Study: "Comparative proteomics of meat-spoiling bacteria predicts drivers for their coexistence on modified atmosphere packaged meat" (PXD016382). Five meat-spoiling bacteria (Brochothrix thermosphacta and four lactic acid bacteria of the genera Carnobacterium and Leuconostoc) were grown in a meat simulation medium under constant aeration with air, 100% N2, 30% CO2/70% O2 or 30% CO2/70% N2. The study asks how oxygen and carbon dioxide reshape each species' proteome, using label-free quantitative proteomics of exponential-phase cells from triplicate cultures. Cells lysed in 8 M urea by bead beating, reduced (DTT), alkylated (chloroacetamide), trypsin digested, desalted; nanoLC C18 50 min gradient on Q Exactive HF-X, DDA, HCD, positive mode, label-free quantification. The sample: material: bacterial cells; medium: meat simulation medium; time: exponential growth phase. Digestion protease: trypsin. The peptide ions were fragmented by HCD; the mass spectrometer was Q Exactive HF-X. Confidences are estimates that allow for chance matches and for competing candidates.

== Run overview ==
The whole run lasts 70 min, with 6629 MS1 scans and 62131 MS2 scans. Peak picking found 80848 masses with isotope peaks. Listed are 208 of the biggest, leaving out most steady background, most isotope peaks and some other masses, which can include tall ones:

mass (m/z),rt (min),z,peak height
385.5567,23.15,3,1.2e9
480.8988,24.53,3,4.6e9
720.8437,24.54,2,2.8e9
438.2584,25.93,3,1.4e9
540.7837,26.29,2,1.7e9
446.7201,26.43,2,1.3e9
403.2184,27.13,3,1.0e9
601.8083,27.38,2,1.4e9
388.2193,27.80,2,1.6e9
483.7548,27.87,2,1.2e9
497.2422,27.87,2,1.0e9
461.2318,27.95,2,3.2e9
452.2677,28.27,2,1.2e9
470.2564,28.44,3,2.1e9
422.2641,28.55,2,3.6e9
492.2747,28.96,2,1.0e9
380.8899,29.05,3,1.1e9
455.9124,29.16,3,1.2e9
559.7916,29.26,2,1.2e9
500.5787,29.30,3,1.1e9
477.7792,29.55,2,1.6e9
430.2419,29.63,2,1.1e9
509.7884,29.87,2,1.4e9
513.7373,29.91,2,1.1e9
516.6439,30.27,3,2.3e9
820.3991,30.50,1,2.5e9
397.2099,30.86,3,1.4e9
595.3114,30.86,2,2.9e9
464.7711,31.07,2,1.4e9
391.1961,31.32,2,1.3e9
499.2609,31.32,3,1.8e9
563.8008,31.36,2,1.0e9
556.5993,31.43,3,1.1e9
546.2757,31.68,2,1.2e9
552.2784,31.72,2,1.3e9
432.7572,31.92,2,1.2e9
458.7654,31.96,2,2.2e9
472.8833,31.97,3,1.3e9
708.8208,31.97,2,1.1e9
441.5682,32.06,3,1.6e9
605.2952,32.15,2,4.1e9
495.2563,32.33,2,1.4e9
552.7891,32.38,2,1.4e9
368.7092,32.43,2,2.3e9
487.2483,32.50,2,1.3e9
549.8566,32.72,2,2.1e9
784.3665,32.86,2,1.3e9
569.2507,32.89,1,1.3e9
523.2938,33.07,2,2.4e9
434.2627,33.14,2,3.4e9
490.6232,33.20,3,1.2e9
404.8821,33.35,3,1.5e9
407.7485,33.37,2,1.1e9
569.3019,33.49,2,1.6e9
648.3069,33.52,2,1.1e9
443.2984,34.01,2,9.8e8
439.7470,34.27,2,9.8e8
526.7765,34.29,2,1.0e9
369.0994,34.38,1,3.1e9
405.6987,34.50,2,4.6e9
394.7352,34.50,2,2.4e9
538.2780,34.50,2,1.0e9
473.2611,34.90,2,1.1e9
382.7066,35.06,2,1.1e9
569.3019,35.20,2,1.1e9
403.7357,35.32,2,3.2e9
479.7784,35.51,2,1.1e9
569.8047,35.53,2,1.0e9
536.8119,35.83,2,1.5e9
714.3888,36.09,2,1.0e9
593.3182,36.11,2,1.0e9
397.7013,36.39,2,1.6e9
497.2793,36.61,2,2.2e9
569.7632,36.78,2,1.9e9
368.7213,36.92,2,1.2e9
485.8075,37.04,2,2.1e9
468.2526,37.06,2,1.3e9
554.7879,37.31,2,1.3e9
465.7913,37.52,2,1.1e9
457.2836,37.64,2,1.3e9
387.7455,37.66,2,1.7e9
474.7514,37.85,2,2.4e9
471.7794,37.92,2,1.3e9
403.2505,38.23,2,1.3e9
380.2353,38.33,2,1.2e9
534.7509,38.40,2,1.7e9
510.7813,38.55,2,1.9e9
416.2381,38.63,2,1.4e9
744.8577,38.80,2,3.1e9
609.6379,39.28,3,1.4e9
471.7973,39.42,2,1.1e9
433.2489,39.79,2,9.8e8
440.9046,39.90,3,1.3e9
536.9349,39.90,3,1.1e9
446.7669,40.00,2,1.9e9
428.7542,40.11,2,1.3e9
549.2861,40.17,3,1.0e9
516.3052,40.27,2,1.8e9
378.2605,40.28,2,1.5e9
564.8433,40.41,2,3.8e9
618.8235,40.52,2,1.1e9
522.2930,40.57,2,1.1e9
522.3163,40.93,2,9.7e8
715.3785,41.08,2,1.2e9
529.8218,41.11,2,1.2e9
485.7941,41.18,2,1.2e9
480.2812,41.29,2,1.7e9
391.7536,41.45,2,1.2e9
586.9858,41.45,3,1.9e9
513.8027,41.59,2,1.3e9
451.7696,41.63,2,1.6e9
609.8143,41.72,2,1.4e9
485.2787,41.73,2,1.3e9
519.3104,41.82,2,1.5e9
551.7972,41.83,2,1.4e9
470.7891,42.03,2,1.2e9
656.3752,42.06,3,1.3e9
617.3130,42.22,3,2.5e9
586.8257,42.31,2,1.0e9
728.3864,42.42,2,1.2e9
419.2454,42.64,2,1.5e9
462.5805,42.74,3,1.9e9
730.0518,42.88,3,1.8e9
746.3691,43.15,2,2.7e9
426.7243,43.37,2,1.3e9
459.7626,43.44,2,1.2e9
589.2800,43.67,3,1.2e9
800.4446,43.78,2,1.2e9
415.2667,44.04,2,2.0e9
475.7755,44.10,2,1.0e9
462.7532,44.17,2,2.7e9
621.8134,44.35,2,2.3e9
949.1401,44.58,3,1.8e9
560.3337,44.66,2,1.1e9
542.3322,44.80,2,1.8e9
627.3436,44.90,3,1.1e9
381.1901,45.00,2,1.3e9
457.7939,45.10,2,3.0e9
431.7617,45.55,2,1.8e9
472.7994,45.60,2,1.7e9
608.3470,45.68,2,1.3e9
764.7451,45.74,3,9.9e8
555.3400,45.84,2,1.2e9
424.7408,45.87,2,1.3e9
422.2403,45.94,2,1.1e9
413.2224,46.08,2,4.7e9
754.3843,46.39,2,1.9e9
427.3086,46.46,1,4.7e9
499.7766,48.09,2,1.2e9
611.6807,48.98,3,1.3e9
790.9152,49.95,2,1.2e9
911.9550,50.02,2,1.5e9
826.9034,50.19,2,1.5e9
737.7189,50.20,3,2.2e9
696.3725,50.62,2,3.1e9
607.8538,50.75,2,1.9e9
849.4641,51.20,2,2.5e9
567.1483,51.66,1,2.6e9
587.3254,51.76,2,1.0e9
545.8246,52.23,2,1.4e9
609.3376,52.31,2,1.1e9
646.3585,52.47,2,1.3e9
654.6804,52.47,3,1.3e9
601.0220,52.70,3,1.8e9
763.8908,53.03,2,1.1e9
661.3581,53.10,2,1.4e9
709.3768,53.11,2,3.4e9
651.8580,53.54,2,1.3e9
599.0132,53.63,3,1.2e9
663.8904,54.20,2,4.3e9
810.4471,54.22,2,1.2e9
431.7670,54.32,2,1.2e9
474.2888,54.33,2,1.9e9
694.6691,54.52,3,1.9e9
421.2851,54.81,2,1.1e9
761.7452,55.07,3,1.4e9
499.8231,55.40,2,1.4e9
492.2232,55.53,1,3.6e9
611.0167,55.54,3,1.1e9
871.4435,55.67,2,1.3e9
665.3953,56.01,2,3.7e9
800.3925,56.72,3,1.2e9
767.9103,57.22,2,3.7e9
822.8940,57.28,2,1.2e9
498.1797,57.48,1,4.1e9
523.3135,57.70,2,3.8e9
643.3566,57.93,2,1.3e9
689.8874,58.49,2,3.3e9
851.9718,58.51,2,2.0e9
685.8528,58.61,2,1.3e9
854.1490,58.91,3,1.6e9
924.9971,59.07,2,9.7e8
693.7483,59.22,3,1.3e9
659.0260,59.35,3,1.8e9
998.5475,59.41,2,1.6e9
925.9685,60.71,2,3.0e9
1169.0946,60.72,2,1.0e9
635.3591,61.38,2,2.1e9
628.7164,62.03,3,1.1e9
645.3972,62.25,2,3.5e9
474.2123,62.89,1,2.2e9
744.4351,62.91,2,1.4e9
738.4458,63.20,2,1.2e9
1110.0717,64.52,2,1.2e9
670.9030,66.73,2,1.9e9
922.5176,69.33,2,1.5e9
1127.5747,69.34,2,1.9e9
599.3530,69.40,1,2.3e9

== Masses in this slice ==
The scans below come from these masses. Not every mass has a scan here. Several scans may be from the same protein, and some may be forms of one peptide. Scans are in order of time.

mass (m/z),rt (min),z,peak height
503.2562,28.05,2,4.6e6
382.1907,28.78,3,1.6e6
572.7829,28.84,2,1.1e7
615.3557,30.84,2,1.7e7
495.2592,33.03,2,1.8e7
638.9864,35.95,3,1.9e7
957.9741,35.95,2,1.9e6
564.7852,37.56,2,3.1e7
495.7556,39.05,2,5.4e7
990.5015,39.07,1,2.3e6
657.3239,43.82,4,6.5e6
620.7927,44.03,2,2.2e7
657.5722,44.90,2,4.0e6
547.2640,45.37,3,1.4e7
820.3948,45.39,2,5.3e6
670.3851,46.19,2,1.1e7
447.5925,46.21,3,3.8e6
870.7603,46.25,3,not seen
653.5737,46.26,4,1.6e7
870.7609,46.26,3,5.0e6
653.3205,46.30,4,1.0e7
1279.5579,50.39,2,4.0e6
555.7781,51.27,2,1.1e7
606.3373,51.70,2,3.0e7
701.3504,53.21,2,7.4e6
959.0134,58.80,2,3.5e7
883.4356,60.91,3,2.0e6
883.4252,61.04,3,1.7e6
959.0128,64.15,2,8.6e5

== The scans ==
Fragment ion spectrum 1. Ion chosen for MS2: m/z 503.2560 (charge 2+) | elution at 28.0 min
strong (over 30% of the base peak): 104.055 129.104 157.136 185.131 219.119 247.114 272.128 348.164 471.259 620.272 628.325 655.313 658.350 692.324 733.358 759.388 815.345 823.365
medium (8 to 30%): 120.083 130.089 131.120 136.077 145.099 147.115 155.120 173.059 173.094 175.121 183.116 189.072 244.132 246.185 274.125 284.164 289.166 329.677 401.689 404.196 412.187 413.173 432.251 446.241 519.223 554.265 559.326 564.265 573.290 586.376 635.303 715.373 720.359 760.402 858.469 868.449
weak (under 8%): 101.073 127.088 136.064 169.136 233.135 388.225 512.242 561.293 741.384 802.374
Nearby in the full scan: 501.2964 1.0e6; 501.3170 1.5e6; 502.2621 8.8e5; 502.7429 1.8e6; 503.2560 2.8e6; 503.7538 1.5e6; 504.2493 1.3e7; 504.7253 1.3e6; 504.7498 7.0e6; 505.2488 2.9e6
Proposed peptides:
1) M[Oxidation]VTPEGEVK (prob. 99%)
Peaks accounted for: 104.055 imm. M, 129.104 y1-H2O, 130.089 y1-NH3, 147.115 y1, 183.116 b2-CH4SO, 219.119 a2, 246.185 y2, 247.114 b2, 284.164 b3-CH4SO, 329.677 y6(2+), 348.164 b3, 413.173 internal PEGE, 432.251 y4, 471.259 precursor-CH4SO(2+), 512.242 internal PEGEV, 561.293 y5, 658.350 y6, 741.384 y7-H2O, 858.469 y8

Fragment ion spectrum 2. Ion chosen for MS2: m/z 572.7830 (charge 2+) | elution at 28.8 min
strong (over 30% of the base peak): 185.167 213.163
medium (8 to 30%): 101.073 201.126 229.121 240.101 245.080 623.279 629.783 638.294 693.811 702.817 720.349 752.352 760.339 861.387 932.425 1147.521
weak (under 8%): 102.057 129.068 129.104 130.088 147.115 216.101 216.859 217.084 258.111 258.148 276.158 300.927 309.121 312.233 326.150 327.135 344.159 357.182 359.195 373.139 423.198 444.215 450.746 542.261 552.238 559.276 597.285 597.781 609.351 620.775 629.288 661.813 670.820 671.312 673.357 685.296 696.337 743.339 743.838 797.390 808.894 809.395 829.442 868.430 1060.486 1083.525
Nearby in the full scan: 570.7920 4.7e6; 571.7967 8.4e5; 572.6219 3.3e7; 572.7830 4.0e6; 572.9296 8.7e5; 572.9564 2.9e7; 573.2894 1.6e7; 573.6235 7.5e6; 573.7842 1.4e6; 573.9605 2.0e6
Proposed peptides:
1) DEAGVTHM[Oxidation]LR (prob. 90%)
Peaks accounted for: 102.057 imm. E, 217.084 a2, 245.080 b2, 373.139 b4, 450.746 y8(2+), 609.351 y5-CH4SO, 673.357 y5, 829.442 y7
Further peaks fit a co-eluting peptide: VLVEQSQATHAEM[Oxidation]EK [z=3] - 147.115 y1, 213.163 b2, 276.158 y2, 312.233 b3, 423.198 y3, 552.238 y4, 623.279 y5, 760.339 y6, 861.387 y7, 932.425 y8, 1060.486 y9, 1147.521 y10

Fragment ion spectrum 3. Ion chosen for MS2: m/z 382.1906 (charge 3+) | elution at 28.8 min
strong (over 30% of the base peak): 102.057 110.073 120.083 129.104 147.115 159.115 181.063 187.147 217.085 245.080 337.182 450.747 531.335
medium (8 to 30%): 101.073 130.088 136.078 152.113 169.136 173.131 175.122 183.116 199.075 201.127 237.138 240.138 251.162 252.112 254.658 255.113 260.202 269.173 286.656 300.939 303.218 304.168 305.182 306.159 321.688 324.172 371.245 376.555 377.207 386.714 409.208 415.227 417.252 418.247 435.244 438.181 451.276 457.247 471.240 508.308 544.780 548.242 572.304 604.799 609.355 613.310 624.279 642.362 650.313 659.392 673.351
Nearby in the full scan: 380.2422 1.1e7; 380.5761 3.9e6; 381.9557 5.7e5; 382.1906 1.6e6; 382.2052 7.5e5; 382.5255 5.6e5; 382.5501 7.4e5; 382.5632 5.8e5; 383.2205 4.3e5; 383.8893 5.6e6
The same neutral mass as scan 2, in a different charge state and at about the same time. Shared peaks include scan 2's b2, y5 and y8(2+).
Proposed peptides:
1) DEAGVTHM[Oxidation]LR (prob. 99%)
Peaks accounted for: 102.057 imm. E, 110.073 imm. H, 175.122 y1, 217.085 a2, 245.080 b2, 254.658 y4-CH4SO(2+), 286.656 y4(2+), 305.182 y5-CH4SO(2+), 337.182 y5(2+), 371.245 y3-CH4SO, 386.714 y6(2+), 415.227 y7(2+), 435.244 y3, 450.747 y8(2+), 508.308 y4-CH4SO, 572.304 y4, 609.355 y5-CH4SO, 673.351 y5

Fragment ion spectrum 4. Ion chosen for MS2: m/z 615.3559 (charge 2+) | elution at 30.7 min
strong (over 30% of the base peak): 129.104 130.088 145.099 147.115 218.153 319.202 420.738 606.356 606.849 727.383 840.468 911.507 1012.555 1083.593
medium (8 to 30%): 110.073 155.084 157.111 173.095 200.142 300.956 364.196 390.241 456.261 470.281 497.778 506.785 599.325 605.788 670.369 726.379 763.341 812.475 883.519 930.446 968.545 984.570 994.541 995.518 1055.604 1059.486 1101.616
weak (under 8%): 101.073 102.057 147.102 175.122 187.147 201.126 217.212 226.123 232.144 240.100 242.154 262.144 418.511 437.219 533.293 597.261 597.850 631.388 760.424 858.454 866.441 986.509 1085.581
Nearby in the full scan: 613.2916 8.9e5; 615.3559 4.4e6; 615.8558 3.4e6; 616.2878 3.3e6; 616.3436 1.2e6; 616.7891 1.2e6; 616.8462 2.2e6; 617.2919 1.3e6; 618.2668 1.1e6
Proposed peptides:
1) RIAEEAGLATAK (prob. 99%)
Peaks accounted for: 102.057 imm. E, 129.104 y1-H2O, 130.088 y1-NH3, 145.099 internal AT-CO, 147.115 y1, 155.084 internal AT-H2O, 173.095 internal AT, 200.142 y2-H2O, 201.126 y2-NH3, 218.153 y2, 242.154 internal AGL, 319.202 y3, 364.196 b7(2+), 390.241 y4, 420.738 b8(2+), 456.261 b9(2+), 470.281 b4, 497.778 b10-H2O(2+), 506.785 b10(2+), 533.293 b11-H2O(2+), 599.325 b5, 631.388 y7, 727.383 b7, 760.424 y8, 812.475 a8, 840.468 b8, 911.507 b9, 994.541 b10-H2O, 1012.555 b10, 1055.604 a11, 1083.593 b11

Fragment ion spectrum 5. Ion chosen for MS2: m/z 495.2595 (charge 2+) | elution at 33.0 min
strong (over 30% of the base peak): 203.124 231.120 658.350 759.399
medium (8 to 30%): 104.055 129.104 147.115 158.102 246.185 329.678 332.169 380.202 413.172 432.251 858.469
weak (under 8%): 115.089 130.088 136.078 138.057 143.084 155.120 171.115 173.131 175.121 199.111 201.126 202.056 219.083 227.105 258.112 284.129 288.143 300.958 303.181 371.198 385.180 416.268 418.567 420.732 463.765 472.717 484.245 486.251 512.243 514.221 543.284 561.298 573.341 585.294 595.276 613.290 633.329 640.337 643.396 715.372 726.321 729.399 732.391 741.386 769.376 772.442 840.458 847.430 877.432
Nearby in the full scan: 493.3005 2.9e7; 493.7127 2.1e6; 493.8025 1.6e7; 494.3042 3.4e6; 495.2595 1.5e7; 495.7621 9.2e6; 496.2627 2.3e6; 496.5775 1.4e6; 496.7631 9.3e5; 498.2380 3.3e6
Compared with scan 1, the neutral mass is about 15.99 Da lighter. Recurring here: scan 1's y1, y2, y4, y5, y6, y6(2+) and y8. Moved by the same mass: scan 1's b2 to 231.120, b3 to 332.169.
Proposed peptides:
1) MVTPEGEVK (prob. 99%)
Peaks accounted for: 104.055 imm. M, 129.104 y1-H2O, 130.088 y1-NH3, 147.115 y1, 171.115 internal TP-CO, 173.131 internal VT-CO, 199.111 internal TP, 201.126 internal VT, 203.124 a2, 227.105 internal PE, 231.120 b2, 246.185 y2, 284.129 internal PEG, 329.678 y6(2+), 332.169 b3, 371.198 y7-H2O(2+), 380.202 y7(2+), 385.180 internal TPEG, 413.172 internal PEGE, 420.732 y8-H2O(2+), 432.251 y4, 486.251 precursor-H2O(2+), 512.243 internal PEGEV, 543.284 y5-H2O, 561.298 y5, 640.337 y6-H2O, 658.350 y6, 726.321 b7-H2O, 741.386 y7-H2O, 759.399 y7, 840.458 y8-H2O, 858.469 y8

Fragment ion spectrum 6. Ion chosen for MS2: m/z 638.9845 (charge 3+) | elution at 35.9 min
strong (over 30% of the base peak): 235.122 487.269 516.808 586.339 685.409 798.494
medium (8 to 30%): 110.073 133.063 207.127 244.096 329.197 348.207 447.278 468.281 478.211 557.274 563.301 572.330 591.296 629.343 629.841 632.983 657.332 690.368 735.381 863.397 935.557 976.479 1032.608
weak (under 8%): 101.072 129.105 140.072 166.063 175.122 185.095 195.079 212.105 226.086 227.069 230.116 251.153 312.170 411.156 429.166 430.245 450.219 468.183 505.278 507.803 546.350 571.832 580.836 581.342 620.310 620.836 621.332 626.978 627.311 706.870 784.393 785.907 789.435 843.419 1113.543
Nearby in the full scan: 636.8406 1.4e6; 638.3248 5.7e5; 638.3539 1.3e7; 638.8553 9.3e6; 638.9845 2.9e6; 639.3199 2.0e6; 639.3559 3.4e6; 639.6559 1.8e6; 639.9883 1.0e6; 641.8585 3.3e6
Proposed peptides:
1) QTDTGVTVHLNEDGTTAR (prob. 99%)
Peaks accounted for: 101.072 a1, 110.073 imm. H, 175.122 y1, 212.105 b2-H2O, 230.116 b2, 329.197 y3-H2O, 429.166 b4-NH3, 430.245 y4-H2O, 487.269 y5-H2O, 505.278 y5, 557.274 y10(2+), 620.310 y6, 632.983 precursor-H2O(3+), 657.332 y12(2+), 706.870 y13(2+), 735.381 y14(2+), 784.393 b8-H2O, 785.907 y15(2+), 843.419 y16(2+), 863.397 y8, 976.479 y9, 1113.543 y10
Further peaks fit a co-eluting peptide: DQPHIVVGTPGR [z=2] - 244.096 b2, 478.211 b4, 586.339 y6, 591.296 b5, 685.409 y7, 690.368 b6, 789.435 b7, 798.494 y8, 935.557 y9, 1032.608 y10

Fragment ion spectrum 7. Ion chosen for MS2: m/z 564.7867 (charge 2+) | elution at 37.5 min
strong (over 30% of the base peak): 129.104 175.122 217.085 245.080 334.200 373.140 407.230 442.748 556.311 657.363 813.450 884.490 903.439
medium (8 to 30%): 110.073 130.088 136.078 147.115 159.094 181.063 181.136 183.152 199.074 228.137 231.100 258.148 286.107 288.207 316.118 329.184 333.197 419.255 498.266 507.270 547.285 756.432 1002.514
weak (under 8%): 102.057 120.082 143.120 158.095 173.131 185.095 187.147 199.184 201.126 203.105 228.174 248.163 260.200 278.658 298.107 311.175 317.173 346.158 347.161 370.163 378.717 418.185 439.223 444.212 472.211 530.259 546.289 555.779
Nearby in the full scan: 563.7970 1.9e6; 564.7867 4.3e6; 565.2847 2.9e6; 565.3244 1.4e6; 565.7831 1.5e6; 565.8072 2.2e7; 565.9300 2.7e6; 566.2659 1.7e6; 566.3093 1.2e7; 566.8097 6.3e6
Against scan 3, the neutral mass is about 15.99 Da lighter. The peaks in common include scan 3's b2 and y1. Moved by the same mass, divided by the ion's charge: that scan's y4 to 556.311, y5 to 657.363, y5(2+) to 329.184, y6(2+) to 378.717, y7(2+) to 407.230.
Proposed peptides:
1) DEAGVTHMLR (prob. 99%)
Peaks accounted for: 102.057 imm. E, 110.073 imm. H, 158.095 y1-NH3, 173.131 internal VT-CO, 175.122 y1, 201.126 internal VT, 217.085 a2, 228.137 internal AGV, 245.080 b2, 258.148 internal GVT, 288.207 y2, 298.107 b3-H2O, 316.118 b3, 329.184 y5(2+), 373.140 b4, 378.717 y6(2+), 407.230 y7(2+), 442.748 y8(2+), 444.212 a5, 472.211 b5, 498.266 y9-H2O(2+), 507.270 y9(2+), 555.779 precursor-H2O(2+), 556.311 y4, 657.363 y5, 756.432 y6, 813.450 y7, 884.490 y8

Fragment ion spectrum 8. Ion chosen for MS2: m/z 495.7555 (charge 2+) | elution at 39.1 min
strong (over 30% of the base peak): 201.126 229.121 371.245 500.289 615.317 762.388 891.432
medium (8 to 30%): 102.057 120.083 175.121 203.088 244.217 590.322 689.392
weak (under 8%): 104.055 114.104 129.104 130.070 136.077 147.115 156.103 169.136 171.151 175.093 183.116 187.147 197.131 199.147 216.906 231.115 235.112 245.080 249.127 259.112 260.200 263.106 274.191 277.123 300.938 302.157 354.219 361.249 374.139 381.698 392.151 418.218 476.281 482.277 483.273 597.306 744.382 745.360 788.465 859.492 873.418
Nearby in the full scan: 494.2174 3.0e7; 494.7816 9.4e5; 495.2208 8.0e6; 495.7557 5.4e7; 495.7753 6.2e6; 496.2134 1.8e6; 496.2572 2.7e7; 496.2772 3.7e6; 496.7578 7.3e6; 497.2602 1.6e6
Proposed peptides:
1) VEFDEPVR (prob. 99%)
Peaks accounted for: 102.057 imm. E, 120.083 imm. F, 169.136 internal PV-CO, 175.121 y1, 197.131 internal PV, 201.126 a2, 229.121 b2, 235.112 internal FD-CO, 245.080 internal DE, 249.127 internal EF-CO, 259.112 internal EF-H2O, 263.106 internal FD, 274.191 y2, 277.123 internal EF, 354.219 y3-NH3, 371.245 y3, 374.139 internal EFD-H2O, 381.698 y6(2+), 392.151 internal EFD, 482.277 y4-H2O, 500.289 y4, 597.306 y5-H2O, 615.317 y5, 744.382 y6-H2O, 745.360 y6-NH3, 762.388 y6, 873.418 y7-H2O, 891.432 y7

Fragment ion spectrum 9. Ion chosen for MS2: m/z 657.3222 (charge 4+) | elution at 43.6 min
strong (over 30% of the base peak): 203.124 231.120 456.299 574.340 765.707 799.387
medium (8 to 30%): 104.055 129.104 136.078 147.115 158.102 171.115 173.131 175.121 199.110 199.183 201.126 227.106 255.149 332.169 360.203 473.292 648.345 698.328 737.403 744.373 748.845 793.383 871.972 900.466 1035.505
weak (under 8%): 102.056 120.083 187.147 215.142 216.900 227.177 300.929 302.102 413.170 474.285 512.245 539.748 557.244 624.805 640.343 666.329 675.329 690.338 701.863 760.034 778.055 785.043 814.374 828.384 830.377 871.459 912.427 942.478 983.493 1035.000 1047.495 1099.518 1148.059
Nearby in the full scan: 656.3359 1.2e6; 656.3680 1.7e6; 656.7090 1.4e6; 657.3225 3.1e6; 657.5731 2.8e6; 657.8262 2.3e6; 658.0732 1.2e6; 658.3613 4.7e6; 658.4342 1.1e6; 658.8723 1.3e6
Against scan 5, this peptide measures about 1636.76 Da heavier. The peaks in common include that scan's b2 and b3. Moved by the same mass, divided by the ion's charge: scan 5's y6(2+) to 1148.059 (y20(2+) here).
Proposed peptides:
1) MVTPEGEVKGEHDGLM[Oxidation]YYTIGQR (prob. 99%)
Peaks accounted for: 102.056 imm. E, 104.055 imm. M, 136.078 imm. Y, 171.115 internal GL, 173.131 internal VT-CO, 175.121 y1, 187.147 internal TI-CO, 199.110 internal TP, 201.126 internal VT, 203.124 a2, 215.142 internal TI, 227.106 internal PE, 231.120 b2, 332.169 b3, 360.203 y3, 413.170 internal PEGE, 473.292 y4, 512.245 internal PEGEV, 574.340 y5, 690.338 y18(3+), 737.403 y6, 765.707 y20(3+), 799.387 y21(3+), 828.384 y14(2+), 900.466 y7, 1035.000 y18(2+), 1035.505 y18(2+) 13C, 1047.495 y8, 1099.518 y19(2+), 1148.059 y20(2+)

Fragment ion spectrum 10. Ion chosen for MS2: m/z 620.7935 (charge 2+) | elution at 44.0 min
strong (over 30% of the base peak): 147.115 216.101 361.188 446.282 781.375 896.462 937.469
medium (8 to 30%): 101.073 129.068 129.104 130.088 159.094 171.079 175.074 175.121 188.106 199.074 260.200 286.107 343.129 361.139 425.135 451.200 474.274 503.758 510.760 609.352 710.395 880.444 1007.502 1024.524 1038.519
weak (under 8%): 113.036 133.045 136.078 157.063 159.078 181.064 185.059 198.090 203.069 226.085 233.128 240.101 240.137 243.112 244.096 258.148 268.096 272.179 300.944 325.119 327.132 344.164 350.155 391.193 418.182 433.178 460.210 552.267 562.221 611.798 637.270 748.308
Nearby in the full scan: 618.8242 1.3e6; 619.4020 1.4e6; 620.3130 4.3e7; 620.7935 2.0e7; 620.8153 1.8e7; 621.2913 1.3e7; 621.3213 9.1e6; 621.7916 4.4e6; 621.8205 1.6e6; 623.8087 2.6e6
Proposed peptides:
1) DSTGVC[Carbamidomethyl]FIGER (prob. 99%)
Peaks accounted for: 133.045 imm. C(cam), 175.074 a2, 175.121 y1, 185.059 b2-H2O, 203.069 b2, 240.137 internal TGV-H2O, 258.148 internal TGV, 286.107 b3-H2O, 343.129 b4-H2O, 344.164 y3-NH3, 361.139 b4, 361.188 y3, 391.193 y6(2+), 418.182 internal TGVC[Carbamidomethyl], 460.210 b5, 474.274 y4, 510.760 y9-H2O(2+), 781.375 y6, 880.444 y7, 937.469 y8, 1038.519 y9
Further peaks fit a co-eluting peptide: TNQDATYWIK [z=2] - 147.115 y1, 216.101 b2, 260.200 y2, 446.282 y3, 710.395 y5, 896.462 y7, 1024.524 y8

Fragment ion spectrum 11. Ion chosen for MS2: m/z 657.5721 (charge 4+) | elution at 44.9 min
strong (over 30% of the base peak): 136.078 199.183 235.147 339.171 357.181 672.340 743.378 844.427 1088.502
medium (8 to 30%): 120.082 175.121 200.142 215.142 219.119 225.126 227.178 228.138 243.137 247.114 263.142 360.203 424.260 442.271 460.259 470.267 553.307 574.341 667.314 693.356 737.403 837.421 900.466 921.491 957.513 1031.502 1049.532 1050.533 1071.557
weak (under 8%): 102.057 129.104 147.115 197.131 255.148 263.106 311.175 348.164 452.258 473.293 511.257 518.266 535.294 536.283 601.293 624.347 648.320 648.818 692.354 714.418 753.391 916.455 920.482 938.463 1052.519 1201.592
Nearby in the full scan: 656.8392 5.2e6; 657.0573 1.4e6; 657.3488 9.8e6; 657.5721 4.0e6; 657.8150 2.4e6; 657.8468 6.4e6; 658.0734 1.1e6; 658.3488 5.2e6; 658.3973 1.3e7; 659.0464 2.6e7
Proposed peptides:
1) M[Oxidation]VTPEGEVKGEHDGLMYYTIGQR as its M+1 isotope (prob. 90%)
Peaks accounted for: 102.057 imm. E, 136.078 imm. Y, 175.121 y1, 219.119 a2, 247.114 b2, 348.164 b3, 360.203 y3, 473.293 y4, 574.341 y5, 737.403 y6, 900.466 y7, 1031.502 y8

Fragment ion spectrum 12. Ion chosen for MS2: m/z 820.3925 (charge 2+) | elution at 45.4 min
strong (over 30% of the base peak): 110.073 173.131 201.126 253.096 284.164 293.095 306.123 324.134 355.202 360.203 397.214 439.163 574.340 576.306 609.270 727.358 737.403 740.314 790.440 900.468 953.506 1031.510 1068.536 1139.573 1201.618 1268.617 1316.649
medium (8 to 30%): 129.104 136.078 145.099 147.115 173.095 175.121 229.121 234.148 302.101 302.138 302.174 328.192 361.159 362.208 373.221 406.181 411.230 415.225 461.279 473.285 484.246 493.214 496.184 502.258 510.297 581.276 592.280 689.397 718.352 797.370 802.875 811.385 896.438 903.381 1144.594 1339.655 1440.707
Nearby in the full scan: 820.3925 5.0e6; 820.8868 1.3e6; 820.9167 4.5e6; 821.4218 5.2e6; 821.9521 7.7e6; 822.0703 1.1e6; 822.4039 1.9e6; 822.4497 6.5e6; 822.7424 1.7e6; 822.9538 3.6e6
Compared with scan 9, this peptide measures about 986.49 Da lighter. The peaks in common include scan 9's y1, y3, y4, y5, y6 and y7.
Proposed peptides:
1) GEHDGLMYYTIGQR (prob. 99%)
Peaks accounted for: 110.073 imm. H, 136.078 imm. Y, 175.121 y1, 253.096 internal HD, 306.123 b3-H2O, 324.134 b3, 360.203 y3, 439.163 b4, 473.285 y4, 496.184 b5, 574.340 y5, 581.276 a6, 609.270 b6, 718.352 y12-H2O(2+), 727.358 y12(2+), 737.403 y6, 740.314 b7, 811.385 precursor-H2O(2+), 900.468 y7, 903.381 b8, 1031.510 y8, 1144.594 y9, 1201.618 y10, 1316.649 y11
Further peaks fit a co-eluting peptide: SLTAEADYTIDVQSK [z=2] - 147.115 y1, 201.126 b2, 234.148 y2, 302.174 b3, 362.208 y3, 461.279 y4, 502.258 b5, 576.306 y5, 790.440 y7, 953.506 y8, 1068.536 y9, 1139.573 y10, 1268.617 y11, 1339.655 y12, 1440.707 y13

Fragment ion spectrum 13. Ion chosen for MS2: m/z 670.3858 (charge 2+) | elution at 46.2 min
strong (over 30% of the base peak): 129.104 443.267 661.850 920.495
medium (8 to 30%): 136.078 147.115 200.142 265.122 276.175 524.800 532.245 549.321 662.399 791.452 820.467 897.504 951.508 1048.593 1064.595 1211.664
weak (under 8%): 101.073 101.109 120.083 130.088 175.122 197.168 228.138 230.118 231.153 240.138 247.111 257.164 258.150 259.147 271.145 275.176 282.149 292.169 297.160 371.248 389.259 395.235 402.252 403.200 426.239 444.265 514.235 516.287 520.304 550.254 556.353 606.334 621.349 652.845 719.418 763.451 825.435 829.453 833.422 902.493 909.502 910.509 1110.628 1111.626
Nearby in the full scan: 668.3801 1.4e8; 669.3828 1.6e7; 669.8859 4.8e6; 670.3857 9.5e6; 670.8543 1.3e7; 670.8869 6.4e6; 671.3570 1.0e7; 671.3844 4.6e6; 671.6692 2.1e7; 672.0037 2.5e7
Proposed peptides:
1) KFLMTYLPAQK (prob. 99%)
Peaks accounted for: 101.073 imm. Q, 101.109 a1, 120.083 imm. F, 129.104 y1-H2O, 130.088 y1-NH3, 136.078 imm. Y, 147.115 y1, 257.164 y2-H2O, 258.150 y2-NH3, 259.147 b2-NH3, 275.176 y2, 276.175 b2, 297.160 internal PAQ, 371.248 b3-H2O, 389.259 b3, 426.239 y4-NH3, 443.267 y4, 520.304 b4, 556.353 y5, 606.334 y10(2+), 621.349 b5, 719.418 y6, 820.467 y7, 897.504 b7, 951.508 y8, 1064.595 y9, 1211.664 y10

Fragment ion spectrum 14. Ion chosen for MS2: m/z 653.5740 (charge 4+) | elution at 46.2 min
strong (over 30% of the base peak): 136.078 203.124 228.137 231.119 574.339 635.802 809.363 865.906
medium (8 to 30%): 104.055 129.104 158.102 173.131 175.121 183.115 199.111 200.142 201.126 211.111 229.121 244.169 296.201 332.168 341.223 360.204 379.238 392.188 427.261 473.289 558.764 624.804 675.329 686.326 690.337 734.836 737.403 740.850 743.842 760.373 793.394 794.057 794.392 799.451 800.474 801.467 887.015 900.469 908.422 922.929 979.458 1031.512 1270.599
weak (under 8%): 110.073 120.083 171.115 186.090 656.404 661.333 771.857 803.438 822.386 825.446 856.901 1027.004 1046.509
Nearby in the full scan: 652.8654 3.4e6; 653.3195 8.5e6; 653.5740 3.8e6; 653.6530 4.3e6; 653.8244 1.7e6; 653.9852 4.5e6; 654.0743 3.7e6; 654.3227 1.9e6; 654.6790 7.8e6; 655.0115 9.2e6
Proposed peptides:
1) MVTPEGEVKGEHDGLMYYTIGQR as its M+1 isotope (prob. 90%)
Peaks accounted for: 104.055 imm. M, 110.073 imm. H, 136.078 imm. Y, 175.121 y1, 203.124 a2, 231.119 b2, 332.168 b3, 360.204 y3, 473.289 y4, 574.339 y5, 737.403 y6, 760.373 y20(3+), 794.057 y21(3+), 794.392 y21(3+) 13C, 900.469 y7, 1027.004 y18(2+), 1031.512 y8

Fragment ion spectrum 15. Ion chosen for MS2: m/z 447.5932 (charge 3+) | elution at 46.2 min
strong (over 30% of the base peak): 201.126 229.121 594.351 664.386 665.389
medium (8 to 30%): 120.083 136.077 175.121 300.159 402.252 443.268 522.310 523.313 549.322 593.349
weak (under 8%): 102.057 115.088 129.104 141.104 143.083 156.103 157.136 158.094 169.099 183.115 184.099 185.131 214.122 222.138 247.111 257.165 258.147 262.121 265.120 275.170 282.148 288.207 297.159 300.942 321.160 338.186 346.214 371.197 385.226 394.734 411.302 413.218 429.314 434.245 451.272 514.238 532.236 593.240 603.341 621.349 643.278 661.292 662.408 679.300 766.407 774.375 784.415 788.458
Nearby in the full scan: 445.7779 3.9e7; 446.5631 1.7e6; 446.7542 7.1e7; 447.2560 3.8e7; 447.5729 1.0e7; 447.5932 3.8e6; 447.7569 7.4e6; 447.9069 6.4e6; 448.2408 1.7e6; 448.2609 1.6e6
Proposed peptides:
1) KFLMTYLPAQK as its M+1 isotope (prob. 80%)
Peaks accounted for: 120.083 imm. F, 129.104 y1-H2O, 136.077 imm. Y, 222.138 y4(2+), 257.165 y2-H2O, 258.147 y2-NH3, 275.170 y2, 346.214 y3, 443.268 y4, 603.341 b5-H2O, 621.349 b5, 766.407 b6-H2O, 784.415 b6

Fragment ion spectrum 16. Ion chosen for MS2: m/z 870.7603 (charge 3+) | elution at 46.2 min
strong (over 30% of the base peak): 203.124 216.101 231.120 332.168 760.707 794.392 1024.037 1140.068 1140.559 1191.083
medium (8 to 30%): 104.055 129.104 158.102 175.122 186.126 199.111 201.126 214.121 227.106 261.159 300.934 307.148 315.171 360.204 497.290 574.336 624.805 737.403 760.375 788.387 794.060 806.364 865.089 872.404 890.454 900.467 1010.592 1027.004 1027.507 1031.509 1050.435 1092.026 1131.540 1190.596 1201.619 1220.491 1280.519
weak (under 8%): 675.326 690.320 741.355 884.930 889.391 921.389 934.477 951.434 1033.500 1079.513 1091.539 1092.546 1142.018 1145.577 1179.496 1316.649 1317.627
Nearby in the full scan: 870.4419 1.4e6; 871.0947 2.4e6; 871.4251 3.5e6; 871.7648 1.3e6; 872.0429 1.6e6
Compared with scan 9, this peptide measures about 16.00 Da lighter. Shared peaks include scan 9's b2, b3, y1, y3, y5, y6 and y7. Moved by the same mass, divided by the ion's charge: that scan's y8 to 1031.509, y18(2+) to 1027.004, y19(2+) to 1091.539, y20(2+) to 1140.068, y20(3+) to 760.375.
Proposed peptides:
1) MVTPEGEVKGEHDGLMYYTIGQR (prob. 99%)
Peaks accounted for: 104.055 imm. M, 175.122 y1, 203.124 a2, 231.120 b2, 315.171 internal KGE, 332.168 b3, 360.204 y3, 574.336 y5, 737.403 y6, 760.375 y20(3+), 760.707 y20(3+) 13C, 794.060 y21(3+), 794.392 y21(3+) 13C, 865.089 precursor-NH3(3+), 900.467 y7, 1027.004 y18(2+), 1027.507 y18(2+) 13C, 1031.509 y8, 1091.539 y19(2+), 1131.540 y20-NH3(2+), 1140.068 y20(2+), 1201.619 y10, 1316.649 y11

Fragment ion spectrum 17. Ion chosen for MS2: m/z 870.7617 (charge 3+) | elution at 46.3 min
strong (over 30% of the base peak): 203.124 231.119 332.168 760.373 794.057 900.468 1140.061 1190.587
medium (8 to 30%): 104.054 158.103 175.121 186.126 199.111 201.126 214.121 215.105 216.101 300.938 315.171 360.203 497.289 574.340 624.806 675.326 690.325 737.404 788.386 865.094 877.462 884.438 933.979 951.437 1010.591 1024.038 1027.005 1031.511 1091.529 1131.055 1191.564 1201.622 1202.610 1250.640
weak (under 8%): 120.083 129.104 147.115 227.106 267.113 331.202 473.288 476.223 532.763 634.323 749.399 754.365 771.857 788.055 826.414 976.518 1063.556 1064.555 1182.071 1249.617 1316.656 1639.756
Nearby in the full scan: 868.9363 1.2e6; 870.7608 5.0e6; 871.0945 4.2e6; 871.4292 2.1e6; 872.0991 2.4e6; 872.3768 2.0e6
The same precursor as scan 16 and at about the same time. Recurring here: scan 16's y8, y10, y11, y18(2+), y19(2+), y20(2+), y20(3+) and y21(3+).
Proposed peptides:
1) MVTPEGEVKGEHDGLMYYTIGQR (prob. 99%)
Peaks accounted for: 104.054 imm. M, 175.121 y1, 186.126 internal KG, 199.111 internal TP, 201.126 internal VT, 203.124 a2, 227.106 internal PE, 231.119 b2, 267.113 internal EH, 315.171 internal KGE, 332.168 b3, 360.203 y3, 473.288 y4, 574.340 y5, 737.404 y6, 760.373 y20(3+), 794.057 y21(3+), 884.438 y15(2+), 900.468 y7, 933.979 y16(2+), 1027.005 y18(2+), 1031.511 y8, 1091.529 y19(2+), 1131.055 y20-H2O(2+), 1140.061 y20(2+), 1182.071 y21-NH3(2+), 1190.587 y21(2+), 1201.622 y10, 1316.656 y11

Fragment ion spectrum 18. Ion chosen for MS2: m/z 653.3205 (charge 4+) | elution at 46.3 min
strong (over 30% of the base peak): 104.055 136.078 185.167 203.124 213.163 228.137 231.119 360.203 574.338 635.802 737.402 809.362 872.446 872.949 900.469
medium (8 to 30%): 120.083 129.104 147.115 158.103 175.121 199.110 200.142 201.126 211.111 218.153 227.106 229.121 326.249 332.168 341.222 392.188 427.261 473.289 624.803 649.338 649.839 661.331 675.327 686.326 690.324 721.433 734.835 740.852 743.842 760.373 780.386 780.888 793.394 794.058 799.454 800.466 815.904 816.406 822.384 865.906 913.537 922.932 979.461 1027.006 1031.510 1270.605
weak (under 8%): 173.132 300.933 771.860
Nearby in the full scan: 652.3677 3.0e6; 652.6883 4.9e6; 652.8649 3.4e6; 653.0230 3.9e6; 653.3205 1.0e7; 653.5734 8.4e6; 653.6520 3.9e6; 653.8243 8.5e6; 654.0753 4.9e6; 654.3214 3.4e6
Same neutral mass as scan 16, in a different charge state and at about the same time. The peaks in common include scan 16's y3, y5, y6, y7, y8, y18(2+), y20(3+) and y21(3+).
Proposed peptides:
1) MVTPEGEVKGEHDGLMYYTIGQR (prob. 90%)
Peaks accounted for: 104.055 imm. M, 136.078 imm. Y, 175.121 y1, 203.124 a2, 231.119 b2, 332.168 b3, 360.203 y3, 473.289 y4, 574.338 y5, 737.402 y6, 760.373 y20(3+), 794.058 y21(3+), 900.469 y7, 1027.006 y18(2+), 1031.510 y8

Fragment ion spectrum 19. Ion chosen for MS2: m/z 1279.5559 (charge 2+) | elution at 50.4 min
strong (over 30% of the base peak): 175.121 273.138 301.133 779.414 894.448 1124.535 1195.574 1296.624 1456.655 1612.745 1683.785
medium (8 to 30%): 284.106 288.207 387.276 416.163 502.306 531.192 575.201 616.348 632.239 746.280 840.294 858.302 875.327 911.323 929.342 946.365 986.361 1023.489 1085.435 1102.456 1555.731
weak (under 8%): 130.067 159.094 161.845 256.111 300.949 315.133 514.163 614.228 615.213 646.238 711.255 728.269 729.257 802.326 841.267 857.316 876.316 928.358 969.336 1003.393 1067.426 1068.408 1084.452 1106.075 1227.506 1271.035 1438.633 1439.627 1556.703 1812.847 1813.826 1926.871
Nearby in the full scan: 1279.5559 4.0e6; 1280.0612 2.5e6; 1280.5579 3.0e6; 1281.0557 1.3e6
Proposed peptides:
1) NWDDTNEAGVC[Carbamidomethyl]TATEDYNDVIR (prob. 99%)
Peaks accounted for: 159.094 imm. W, 175.121 y1, 273.138 a2, 284.106 b2-NH3, 288.207 y2, 301.133 b2, 315.133 internal NEA, 387.276 y3, 416.163 b3, 502.306 y4, 514.163 b4-NH3, 531.192 b4, 614.228 b5-H2O, 615.213 b5-NH3, 616.348 y5, 632.239 b5, 728.269 b6-H2O, 729.257 b6-NH3, 746.280 b6, 779.414 y6, 857.316 b7-H2O, 858.302 b7-NH3, 875.327 b7, 894.448 y7, 928.358 b8-H2O, 929.342 b8-NH3, 946.365 b8, 986.361 b9-NH3, 1003.393 b9, 1023.489 y8, 1084.452 b10-H2O, 1085.435 b10-NH3, 1102.456 b10, 1124.535 y9, 1195.574 y10, 1271.035 precursor-NH3(2+), 1296.624 y11, 1438.633 y12-H2O, 1439.627 y12-NH3, 1456.655 y12, 1555.731 y13, 1612.745 y14, 1683.785 y15, 1926.871 y17

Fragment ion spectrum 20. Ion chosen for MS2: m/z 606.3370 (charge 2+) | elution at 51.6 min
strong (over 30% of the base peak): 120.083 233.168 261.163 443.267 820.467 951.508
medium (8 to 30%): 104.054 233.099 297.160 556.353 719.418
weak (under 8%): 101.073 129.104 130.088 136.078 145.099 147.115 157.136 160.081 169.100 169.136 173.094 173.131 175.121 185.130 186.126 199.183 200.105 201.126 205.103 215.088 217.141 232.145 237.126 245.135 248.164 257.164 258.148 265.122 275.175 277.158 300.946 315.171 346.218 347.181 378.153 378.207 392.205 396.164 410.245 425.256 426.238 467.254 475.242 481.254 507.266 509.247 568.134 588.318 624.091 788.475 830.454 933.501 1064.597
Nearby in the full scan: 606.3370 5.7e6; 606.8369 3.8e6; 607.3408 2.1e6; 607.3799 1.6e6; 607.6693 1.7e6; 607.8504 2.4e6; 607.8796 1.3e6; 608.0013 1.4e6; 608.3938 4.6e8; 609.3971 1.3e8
Relative to scan 13, the neutral mass is about 128.10 Da lighter. The peaks in common include that scan's y1, y2, y4, y5, y6, y7, y8 and y9. Shifted by that mass: scan 13's b3 to 261.163 (b2 here), b4 to 392.205 (b3 here).
Proposed peptides:
1) FLMTYLPAQK (prob. 99%)
Peaks accounted for: 101.073 imm. Q, 104.054 imm. M, 120.083 imm. F, 129.104 y1-H2O, 130.088 y1-NH3, 136.078 imm. Y, 147.115 y1, 169.100 internal PA, 200.105 internal AQ, 205.103 internal MT-CO, 215.088 internal MT-H2O, 217.141 internal LM-CO, 233.099 internal MT, 233.168 a2, 237.126 internal TY-CO, 245.135 internal LM, 257.164 y2-H2O, 258.148 y2-NH3, 261.163 b2, 265.122 internal TY, 275.175 y2, 277.158 internal YL, 297.160 internal PAQ, 378.153 internal MTY-H2O, 378.207 internal TYL, 392.205 b3, 396.164 internal MTY, 410.245 internal LPAQ, 425.256 y4-H2O, 426.238 y4-NH3, 443.267 y4, 467.254 y8-H2O(2+), 475.242 b4-H2O, 509.247 internal LMTY, 556.353 y5, 719.418 y6, 820.467 y7, 933.501 y8-H2O, 951.508 y8, 1064.597 y9

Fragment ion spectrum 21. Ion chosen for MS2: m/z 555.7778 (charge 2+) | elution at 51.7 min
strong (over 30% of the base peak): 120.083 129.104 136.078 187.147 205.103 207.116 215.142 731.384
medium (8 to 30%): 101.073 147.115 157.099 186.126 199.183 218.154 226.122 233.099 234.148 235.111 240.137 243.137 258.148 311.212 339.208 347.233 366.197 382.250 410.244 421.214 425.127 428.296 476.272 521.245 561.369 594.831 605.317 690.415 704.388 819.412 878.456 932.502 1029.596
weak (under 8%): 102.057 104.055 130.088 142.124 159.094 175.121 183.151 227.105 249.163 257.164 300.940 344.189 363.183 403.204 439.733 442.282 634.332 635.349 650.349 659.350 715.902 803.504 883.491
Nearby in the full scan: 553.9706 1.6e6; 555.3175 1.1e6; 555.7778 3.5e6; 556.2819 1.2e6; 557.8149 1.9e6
Proposed peptides:
1) TMFPLGGMEK (prob. 99%)
Peaks accounted for: 102.057 imm. E, 104.055 imm. M, 120.083 imm. F, 129.104 y1-H2O, 130.088 y1-NH3, 147.115 y1, 205.103 a2, 233.099 b2, 258.148 y2-H2O, 366.197 y7(2+), 439.733 y8(2+), 521.245 y5, 634.332 y6, 731.384 y7, 878.456 y8

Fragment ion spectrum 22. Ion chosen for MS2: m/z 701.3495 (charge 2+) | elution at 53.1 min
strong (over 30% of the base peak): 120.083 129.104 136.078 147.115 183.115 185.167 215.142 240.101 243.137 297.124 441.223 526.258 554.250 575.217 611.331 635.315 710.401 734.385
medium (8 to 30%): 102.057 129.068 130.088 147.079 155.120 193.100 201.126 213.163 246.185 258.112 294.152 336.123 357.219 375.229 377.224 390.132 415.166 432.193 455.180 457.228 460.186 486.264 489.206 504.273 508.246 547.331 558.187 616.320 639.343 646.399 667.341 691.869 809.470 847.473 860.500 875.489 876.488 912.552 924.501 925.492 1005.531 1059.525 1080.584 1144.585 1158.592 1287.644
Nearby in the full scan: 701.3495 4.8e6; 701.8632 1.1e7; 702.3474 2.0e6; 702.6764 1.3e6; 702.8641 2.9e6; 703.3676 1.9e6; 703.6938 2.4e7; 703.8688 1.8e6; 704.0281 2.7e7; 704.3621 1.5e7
Proposed peptides:
1) EQGYDVVGIFM[Oxidation]K (prob. 99%)
Peaks accounted for: 102.057 a1, 120.083 imm. F, 129.104 y1-H2O, 130.088 y1-NH3, 136.078 imm. Y, 147.115 y1, 240.101 b2-H2O, 258.112 b2, 294.152 y2, 297.124 b3-H2O, 336.123 internal GYD, 377.224 y3-CH4SO, 441.223 y3, 460.186 b4-H2O, 547.331 y5-CH4SO, 575.217 b5-H2O, 611.331 y5, 646.399 y6-CH4SO, 710.401 y6, 809.470 y7, 860.500 y8-CH4SO, 924.501 y8, 1080.584 y10-CH4SO, 1144.585 y10

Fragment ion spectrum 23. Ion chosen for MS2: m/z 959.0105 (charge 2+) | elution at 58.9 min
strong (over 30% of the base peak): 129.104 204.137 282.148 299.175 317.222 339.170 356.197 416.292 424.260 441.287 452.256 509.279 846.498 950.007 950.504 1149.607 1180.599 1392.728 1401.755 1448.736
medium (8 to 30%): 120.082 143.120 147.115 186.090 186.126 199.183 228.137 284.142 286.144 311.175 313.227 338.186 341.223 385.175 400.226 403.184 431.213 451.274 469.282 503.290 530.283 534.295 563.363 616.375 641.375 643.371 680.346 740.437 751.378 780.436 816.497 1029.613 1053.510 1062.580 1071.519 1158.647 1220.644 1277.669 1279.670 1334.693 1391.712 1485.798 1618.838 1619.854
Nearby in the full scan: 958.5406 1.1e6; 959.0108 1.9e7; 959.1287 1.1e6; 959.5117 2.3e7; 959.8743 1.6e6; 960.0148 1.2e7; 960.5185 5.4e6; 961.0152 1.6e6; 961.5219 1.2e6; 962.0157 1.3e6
Proposed peptides:
1) QGLGIGGGGASSEPWFVIGK (prob. 99%)
Peaks accounted for: 120.082 imm. F, 129.104 y1-H2O, 147.115 y1, 186.090 b2, 186.126 y2-H2O, 204.137 y2, 228.137 internal GLG, 282.148 b3-NH3, 284.142 internal PW, 299.175 b3, 317.222 y3, 338.186 b4-H2O, 339.170 b4-NH3, 341.223 internal GLGI, 356.197 b4, 416.292 y4, 431.213 internal PWF, 441.287 a5, 451.274 b5-H2O, 452.256 b5-NH3, 469.282 b5, 509.279 b6-NH3, 530.283 internal PWFV, 563.363 y5, 643.371 internal PWFVI, 680.346 b9-NH3, 751.378 b10-NH3, 846.498 y7, 950.007 precursor-H2O(2+), 950.504 precursor-NH3(2+), 1053.510 b13-H2O, 1062.580 y9, 1071.519 b13, 1149.607 y10, 1220.644 y11, 1277.669 y12, 1334.693 y13, 1391.712 y14, 1448.736 y15, 1618.838 y17, 1619.854 y17 13C
Further peaks fit a co-eluting peptide: VSSEIGWENVTVLNELK [z=2] - 403.184 b4, 503.290 y4, 616.375 y5, 816.497 y7, 1029.613 y9, 1158.647 y10, 1401.755 y12

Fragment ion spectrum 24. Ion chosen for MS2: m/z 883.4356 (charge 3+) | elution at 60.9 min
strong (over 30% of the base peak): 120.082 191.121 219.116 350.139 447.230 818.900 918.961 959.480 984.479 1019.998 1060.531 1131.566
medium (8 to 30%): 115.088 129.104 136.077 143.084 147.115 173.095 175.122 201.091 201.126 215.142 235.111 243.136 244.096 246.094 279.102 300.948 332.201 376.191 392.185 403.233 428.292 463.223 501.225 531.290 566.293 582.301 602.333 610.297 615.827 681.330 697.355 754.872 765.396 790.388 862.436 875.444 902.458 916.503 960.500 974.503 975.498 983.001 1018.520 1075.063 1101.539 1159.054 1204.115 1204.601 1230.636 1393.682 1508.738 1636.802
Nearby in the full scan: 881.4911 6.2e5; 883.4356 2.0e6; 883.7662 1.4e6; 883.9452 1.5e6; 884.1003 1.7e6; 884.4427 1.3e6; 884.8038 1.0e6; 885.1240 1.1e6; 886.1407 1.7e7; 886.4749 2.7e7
Proposed peptides:
1) AFLDYAMSLGADYVATGHYAQVER (prob. 99%)
Peaks accounted for: 120.082 imm. F, 136.077 imm. Y, 173.095 internal AT, 175.122 y1, 191.121 a2, 201.126 internal SL, 219.116 b2, 235.111 internal YA, 244.096 internal GAD, 279.102 internal DY, 332.201 b3, 350.139 internal DYA, 376.191 internal FLD, 392.185 internal LDY, 403.233 y3, 447.230 b4, 463.223 internal LDYA, 531.290 y4, 566.293 y10(2+), 582.301 a5, 602.333 y5, 610.297 b5, 615.827 y11(2+), 681.330 b6, 697.355 y12(2+), 754.872 y13(2+), 765.396 y6, 790.388 y14(2+), 818.900 y15(2+), 875.444 y16(2+), 902.458 y7, 918.961 y17(2+), 959.480 y8, 984.479 y18(2+), 1019.998 y19(2+), 1060.531 y9, 1101.539 y20(2+), 1131.566 y10, 1159.054 y21(2+), 1230.636 y11, 1508.738 y13, 1636.802 y15

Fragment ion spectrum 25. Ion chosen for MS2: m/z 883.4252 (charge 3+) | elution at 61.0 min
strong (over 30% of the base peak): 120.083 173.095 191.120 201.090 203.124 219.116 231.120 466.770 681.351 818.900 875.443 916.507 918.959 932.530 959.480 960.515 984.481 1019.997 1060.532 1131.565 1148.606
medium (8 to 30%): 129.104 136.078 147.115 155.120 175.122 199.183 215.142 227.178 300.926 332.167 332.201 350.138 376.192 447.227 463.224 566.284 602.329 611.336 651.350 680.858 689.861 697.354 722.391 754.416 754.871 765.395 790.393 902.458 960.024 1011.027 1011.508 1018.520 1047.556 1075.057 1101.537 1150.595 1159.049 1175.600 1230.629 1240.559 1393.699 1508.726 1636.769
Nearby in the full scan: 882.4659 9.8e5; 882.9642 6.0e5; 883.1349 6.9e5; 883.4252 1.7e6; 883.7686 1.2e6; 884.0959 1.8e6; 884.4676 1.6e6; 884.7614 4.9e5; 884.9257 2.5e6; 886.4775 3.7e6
Same precursor as scan 24 and at about the same time. The peaks in common include scan 24's y15, y15(2+), y16(2+), y17(2+), y18(2+), y19(2+), y20(2+) and y21(2+).
Proposed peptides:
1) AFLDYAMSLGADYVATGHYAQVER (prob. 90%)
Peaks accounted for: 120.083 imm. F, 136.078 imm. Y, 173.095 internal AT, 175.122 y1, 191.120 a2, 219.116 b2, 332.167 internal MSL, 332.201 b3, 350.138 internal DYA, 376.192 internal FLD, 447.227 b4, 463.224 internal LDYA, 566.284 y10(2+), 602.329 y5, 697.354 y12(2+), 754.871 y13(2+), 765.395 y6, 790.393 y14(2+), 818.900 y15(2+), 875.443 y16(2+), 902.458 y7, 918.959 y17(2+), 959.480 y8, 984.481 y18(2+), 1019.997 y19(2+), 1060.532 y9, 1101.537 y20(2+), 1131.565 y10, 1159.049 y21(2+), 1230.629 y11, 1393.699 y12, 1508.726 y13, 1636.769 y15

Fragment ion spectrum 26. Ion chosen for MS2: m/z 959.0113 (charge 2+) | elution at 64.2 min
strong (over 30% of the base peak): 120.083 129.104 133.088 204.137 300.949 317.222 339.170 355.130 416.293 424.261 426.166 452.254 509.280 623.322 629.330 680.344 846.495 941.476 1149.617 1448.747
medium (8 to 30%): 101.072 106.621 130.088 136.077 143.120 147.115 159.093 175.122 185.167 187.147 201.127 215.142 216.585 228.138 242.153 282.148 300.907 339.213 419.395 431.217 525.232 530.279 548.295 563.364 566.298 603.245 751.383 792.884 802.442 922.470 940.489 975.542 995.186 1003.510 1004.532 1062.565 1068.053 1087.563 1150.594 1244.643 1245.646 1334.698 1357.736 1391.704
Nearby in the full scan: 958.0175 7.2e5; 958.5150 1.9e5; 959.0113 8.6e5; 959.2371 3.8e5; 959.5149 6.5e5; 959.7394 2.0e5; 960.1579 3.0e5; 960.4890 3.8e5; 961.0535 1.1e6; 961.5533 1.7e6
Same precursor as scan 23, but 5 min later. Recurring here: scan 23's y4, y5, y7, y9, y10, y13, y14 and y15.
Proposed peptides:
1) QGLGIGGGGASSEPWFVIGK (prob. 99%)
Peaks accounted for: 101.072 a1, 120.083 imm. F, 129.104 y1-H2O, 130.088 y1-NH3, 147.115 y1, 159.093 imm. W, 204.137 y2, 228.138 internal GLG, 282.148 b3-NH3, 317.222 y3, 339.170 b4-NH3, 416.293 y4, 452.254 b5-NH3, 509.280 b6-NH3, 530.279 internal PWFV, 563.364 y5, 566.298 b7-NH3, 623.322 b8-NH3, 680.344 b9-NH3, 751.383 b10-NH3, 846.495 y7, 975.542 y8, 1062.565 y9, 1149.617 y10, 1334.698 y13, 1391.704 y14, 1448.747 y15

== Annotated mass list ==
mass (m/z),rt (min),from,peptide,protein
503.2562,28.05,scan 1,M[Oxidation]VTPEGEVK,mnmA
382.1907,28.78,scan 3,DEAGVTHM[Oxidation]LR,mnmA
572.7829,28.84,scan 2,DEAGVTHM[Oxidation]LR,mnmA
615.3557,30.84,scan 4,RIAEEAGLATAK,mnmA
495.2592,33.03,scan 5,MVTPEGEVK,mnmA
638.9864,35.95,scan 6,QTDTGVTVHLNEDGTTAR,mnmA
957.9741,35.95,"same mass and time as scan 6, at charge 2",QTDTGVTVHLNEDGTTAR,mnmA
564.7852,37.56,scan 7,DEAGVTHMLR,mnmA
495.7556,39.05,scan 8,VEFDEPVR,mnmA
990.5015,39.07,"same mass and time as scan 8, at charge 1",VEFDEPVR,mnmA
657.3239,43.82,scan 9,MVTPEGEVKGEHDGLM[Oxidation]YYTIGQR,mnmA
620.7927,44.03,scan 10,DSTGVC[Carbamidomethyl]FIGER,mnmA
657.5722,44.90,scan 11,M[Oxidation]VTPEGEVKGEHDGLMYYTIGQR as its M+1 isotope,mnmA
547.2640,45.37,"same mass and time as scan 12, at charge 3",GEHDGLMYYTIGQR,mnmA
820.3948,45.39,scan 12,GEHDGLMYYTIGQR,mnmA
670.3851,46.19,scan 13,KFLMTYLPAQK,mnmA
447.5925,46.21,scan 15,KFLMTYLPAQK as its M+1 isotope (uncertain),"mnmA, if the peptide is right"
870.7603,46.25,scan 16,MVTPEGEVKGEHDGLMYYTIGQR,mnmA
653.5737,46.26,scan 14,MVTPEGEVKGEHDGLMYYTIGQR as its M+1 isotope,mnmA
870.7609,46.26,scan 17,MVTPEGEVKGEHDGLMYYTIGQR,mnmA
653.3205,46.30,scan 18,MVTPEGEVKGEHDGLMYYTIGQR,mnmA
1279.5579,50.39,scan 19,NWDDTNEAGVC[Carbamidomethyl]TATEDYNDVIR,mnmA
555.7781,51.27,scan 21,TMFPLGGMEK,mnmA
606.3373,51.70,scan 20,FLMTYLPAQK,mnmA
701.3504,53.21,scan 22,EQGYDVVGIFM[Oxidation]K,mnmA
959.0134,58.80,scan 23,QGLGIGGGGASSEPWFVIGK,mnmA
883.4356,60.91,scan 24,AFLDYAMSLGADYVATGHYAQVER,mnmA
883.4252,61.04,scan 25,AFLDYAMSLGADYVATGHYAQVER,mnmA
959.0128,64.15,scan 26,QGLGIGGGGASSEPWFVIGK,mnmA

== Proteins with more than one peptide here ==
- Scans 1, 2, 3, 4, 5, 6, 7, 8, 9, 10, 11, 12, 13, 14, 16, 17, 18, 19, 20, 21, 22, 23, 24, 25 and 26: 15 peptides of tRNA-specific 2-thiouridylase MnmA (mnmA, A0AAW9K9J1). These scans cover residues 33-66, 116-149, 172-181, 186-197, 200-210, 214-224, 227-269 and 319-344 of its 379 residues. Scan 15 may belong here too.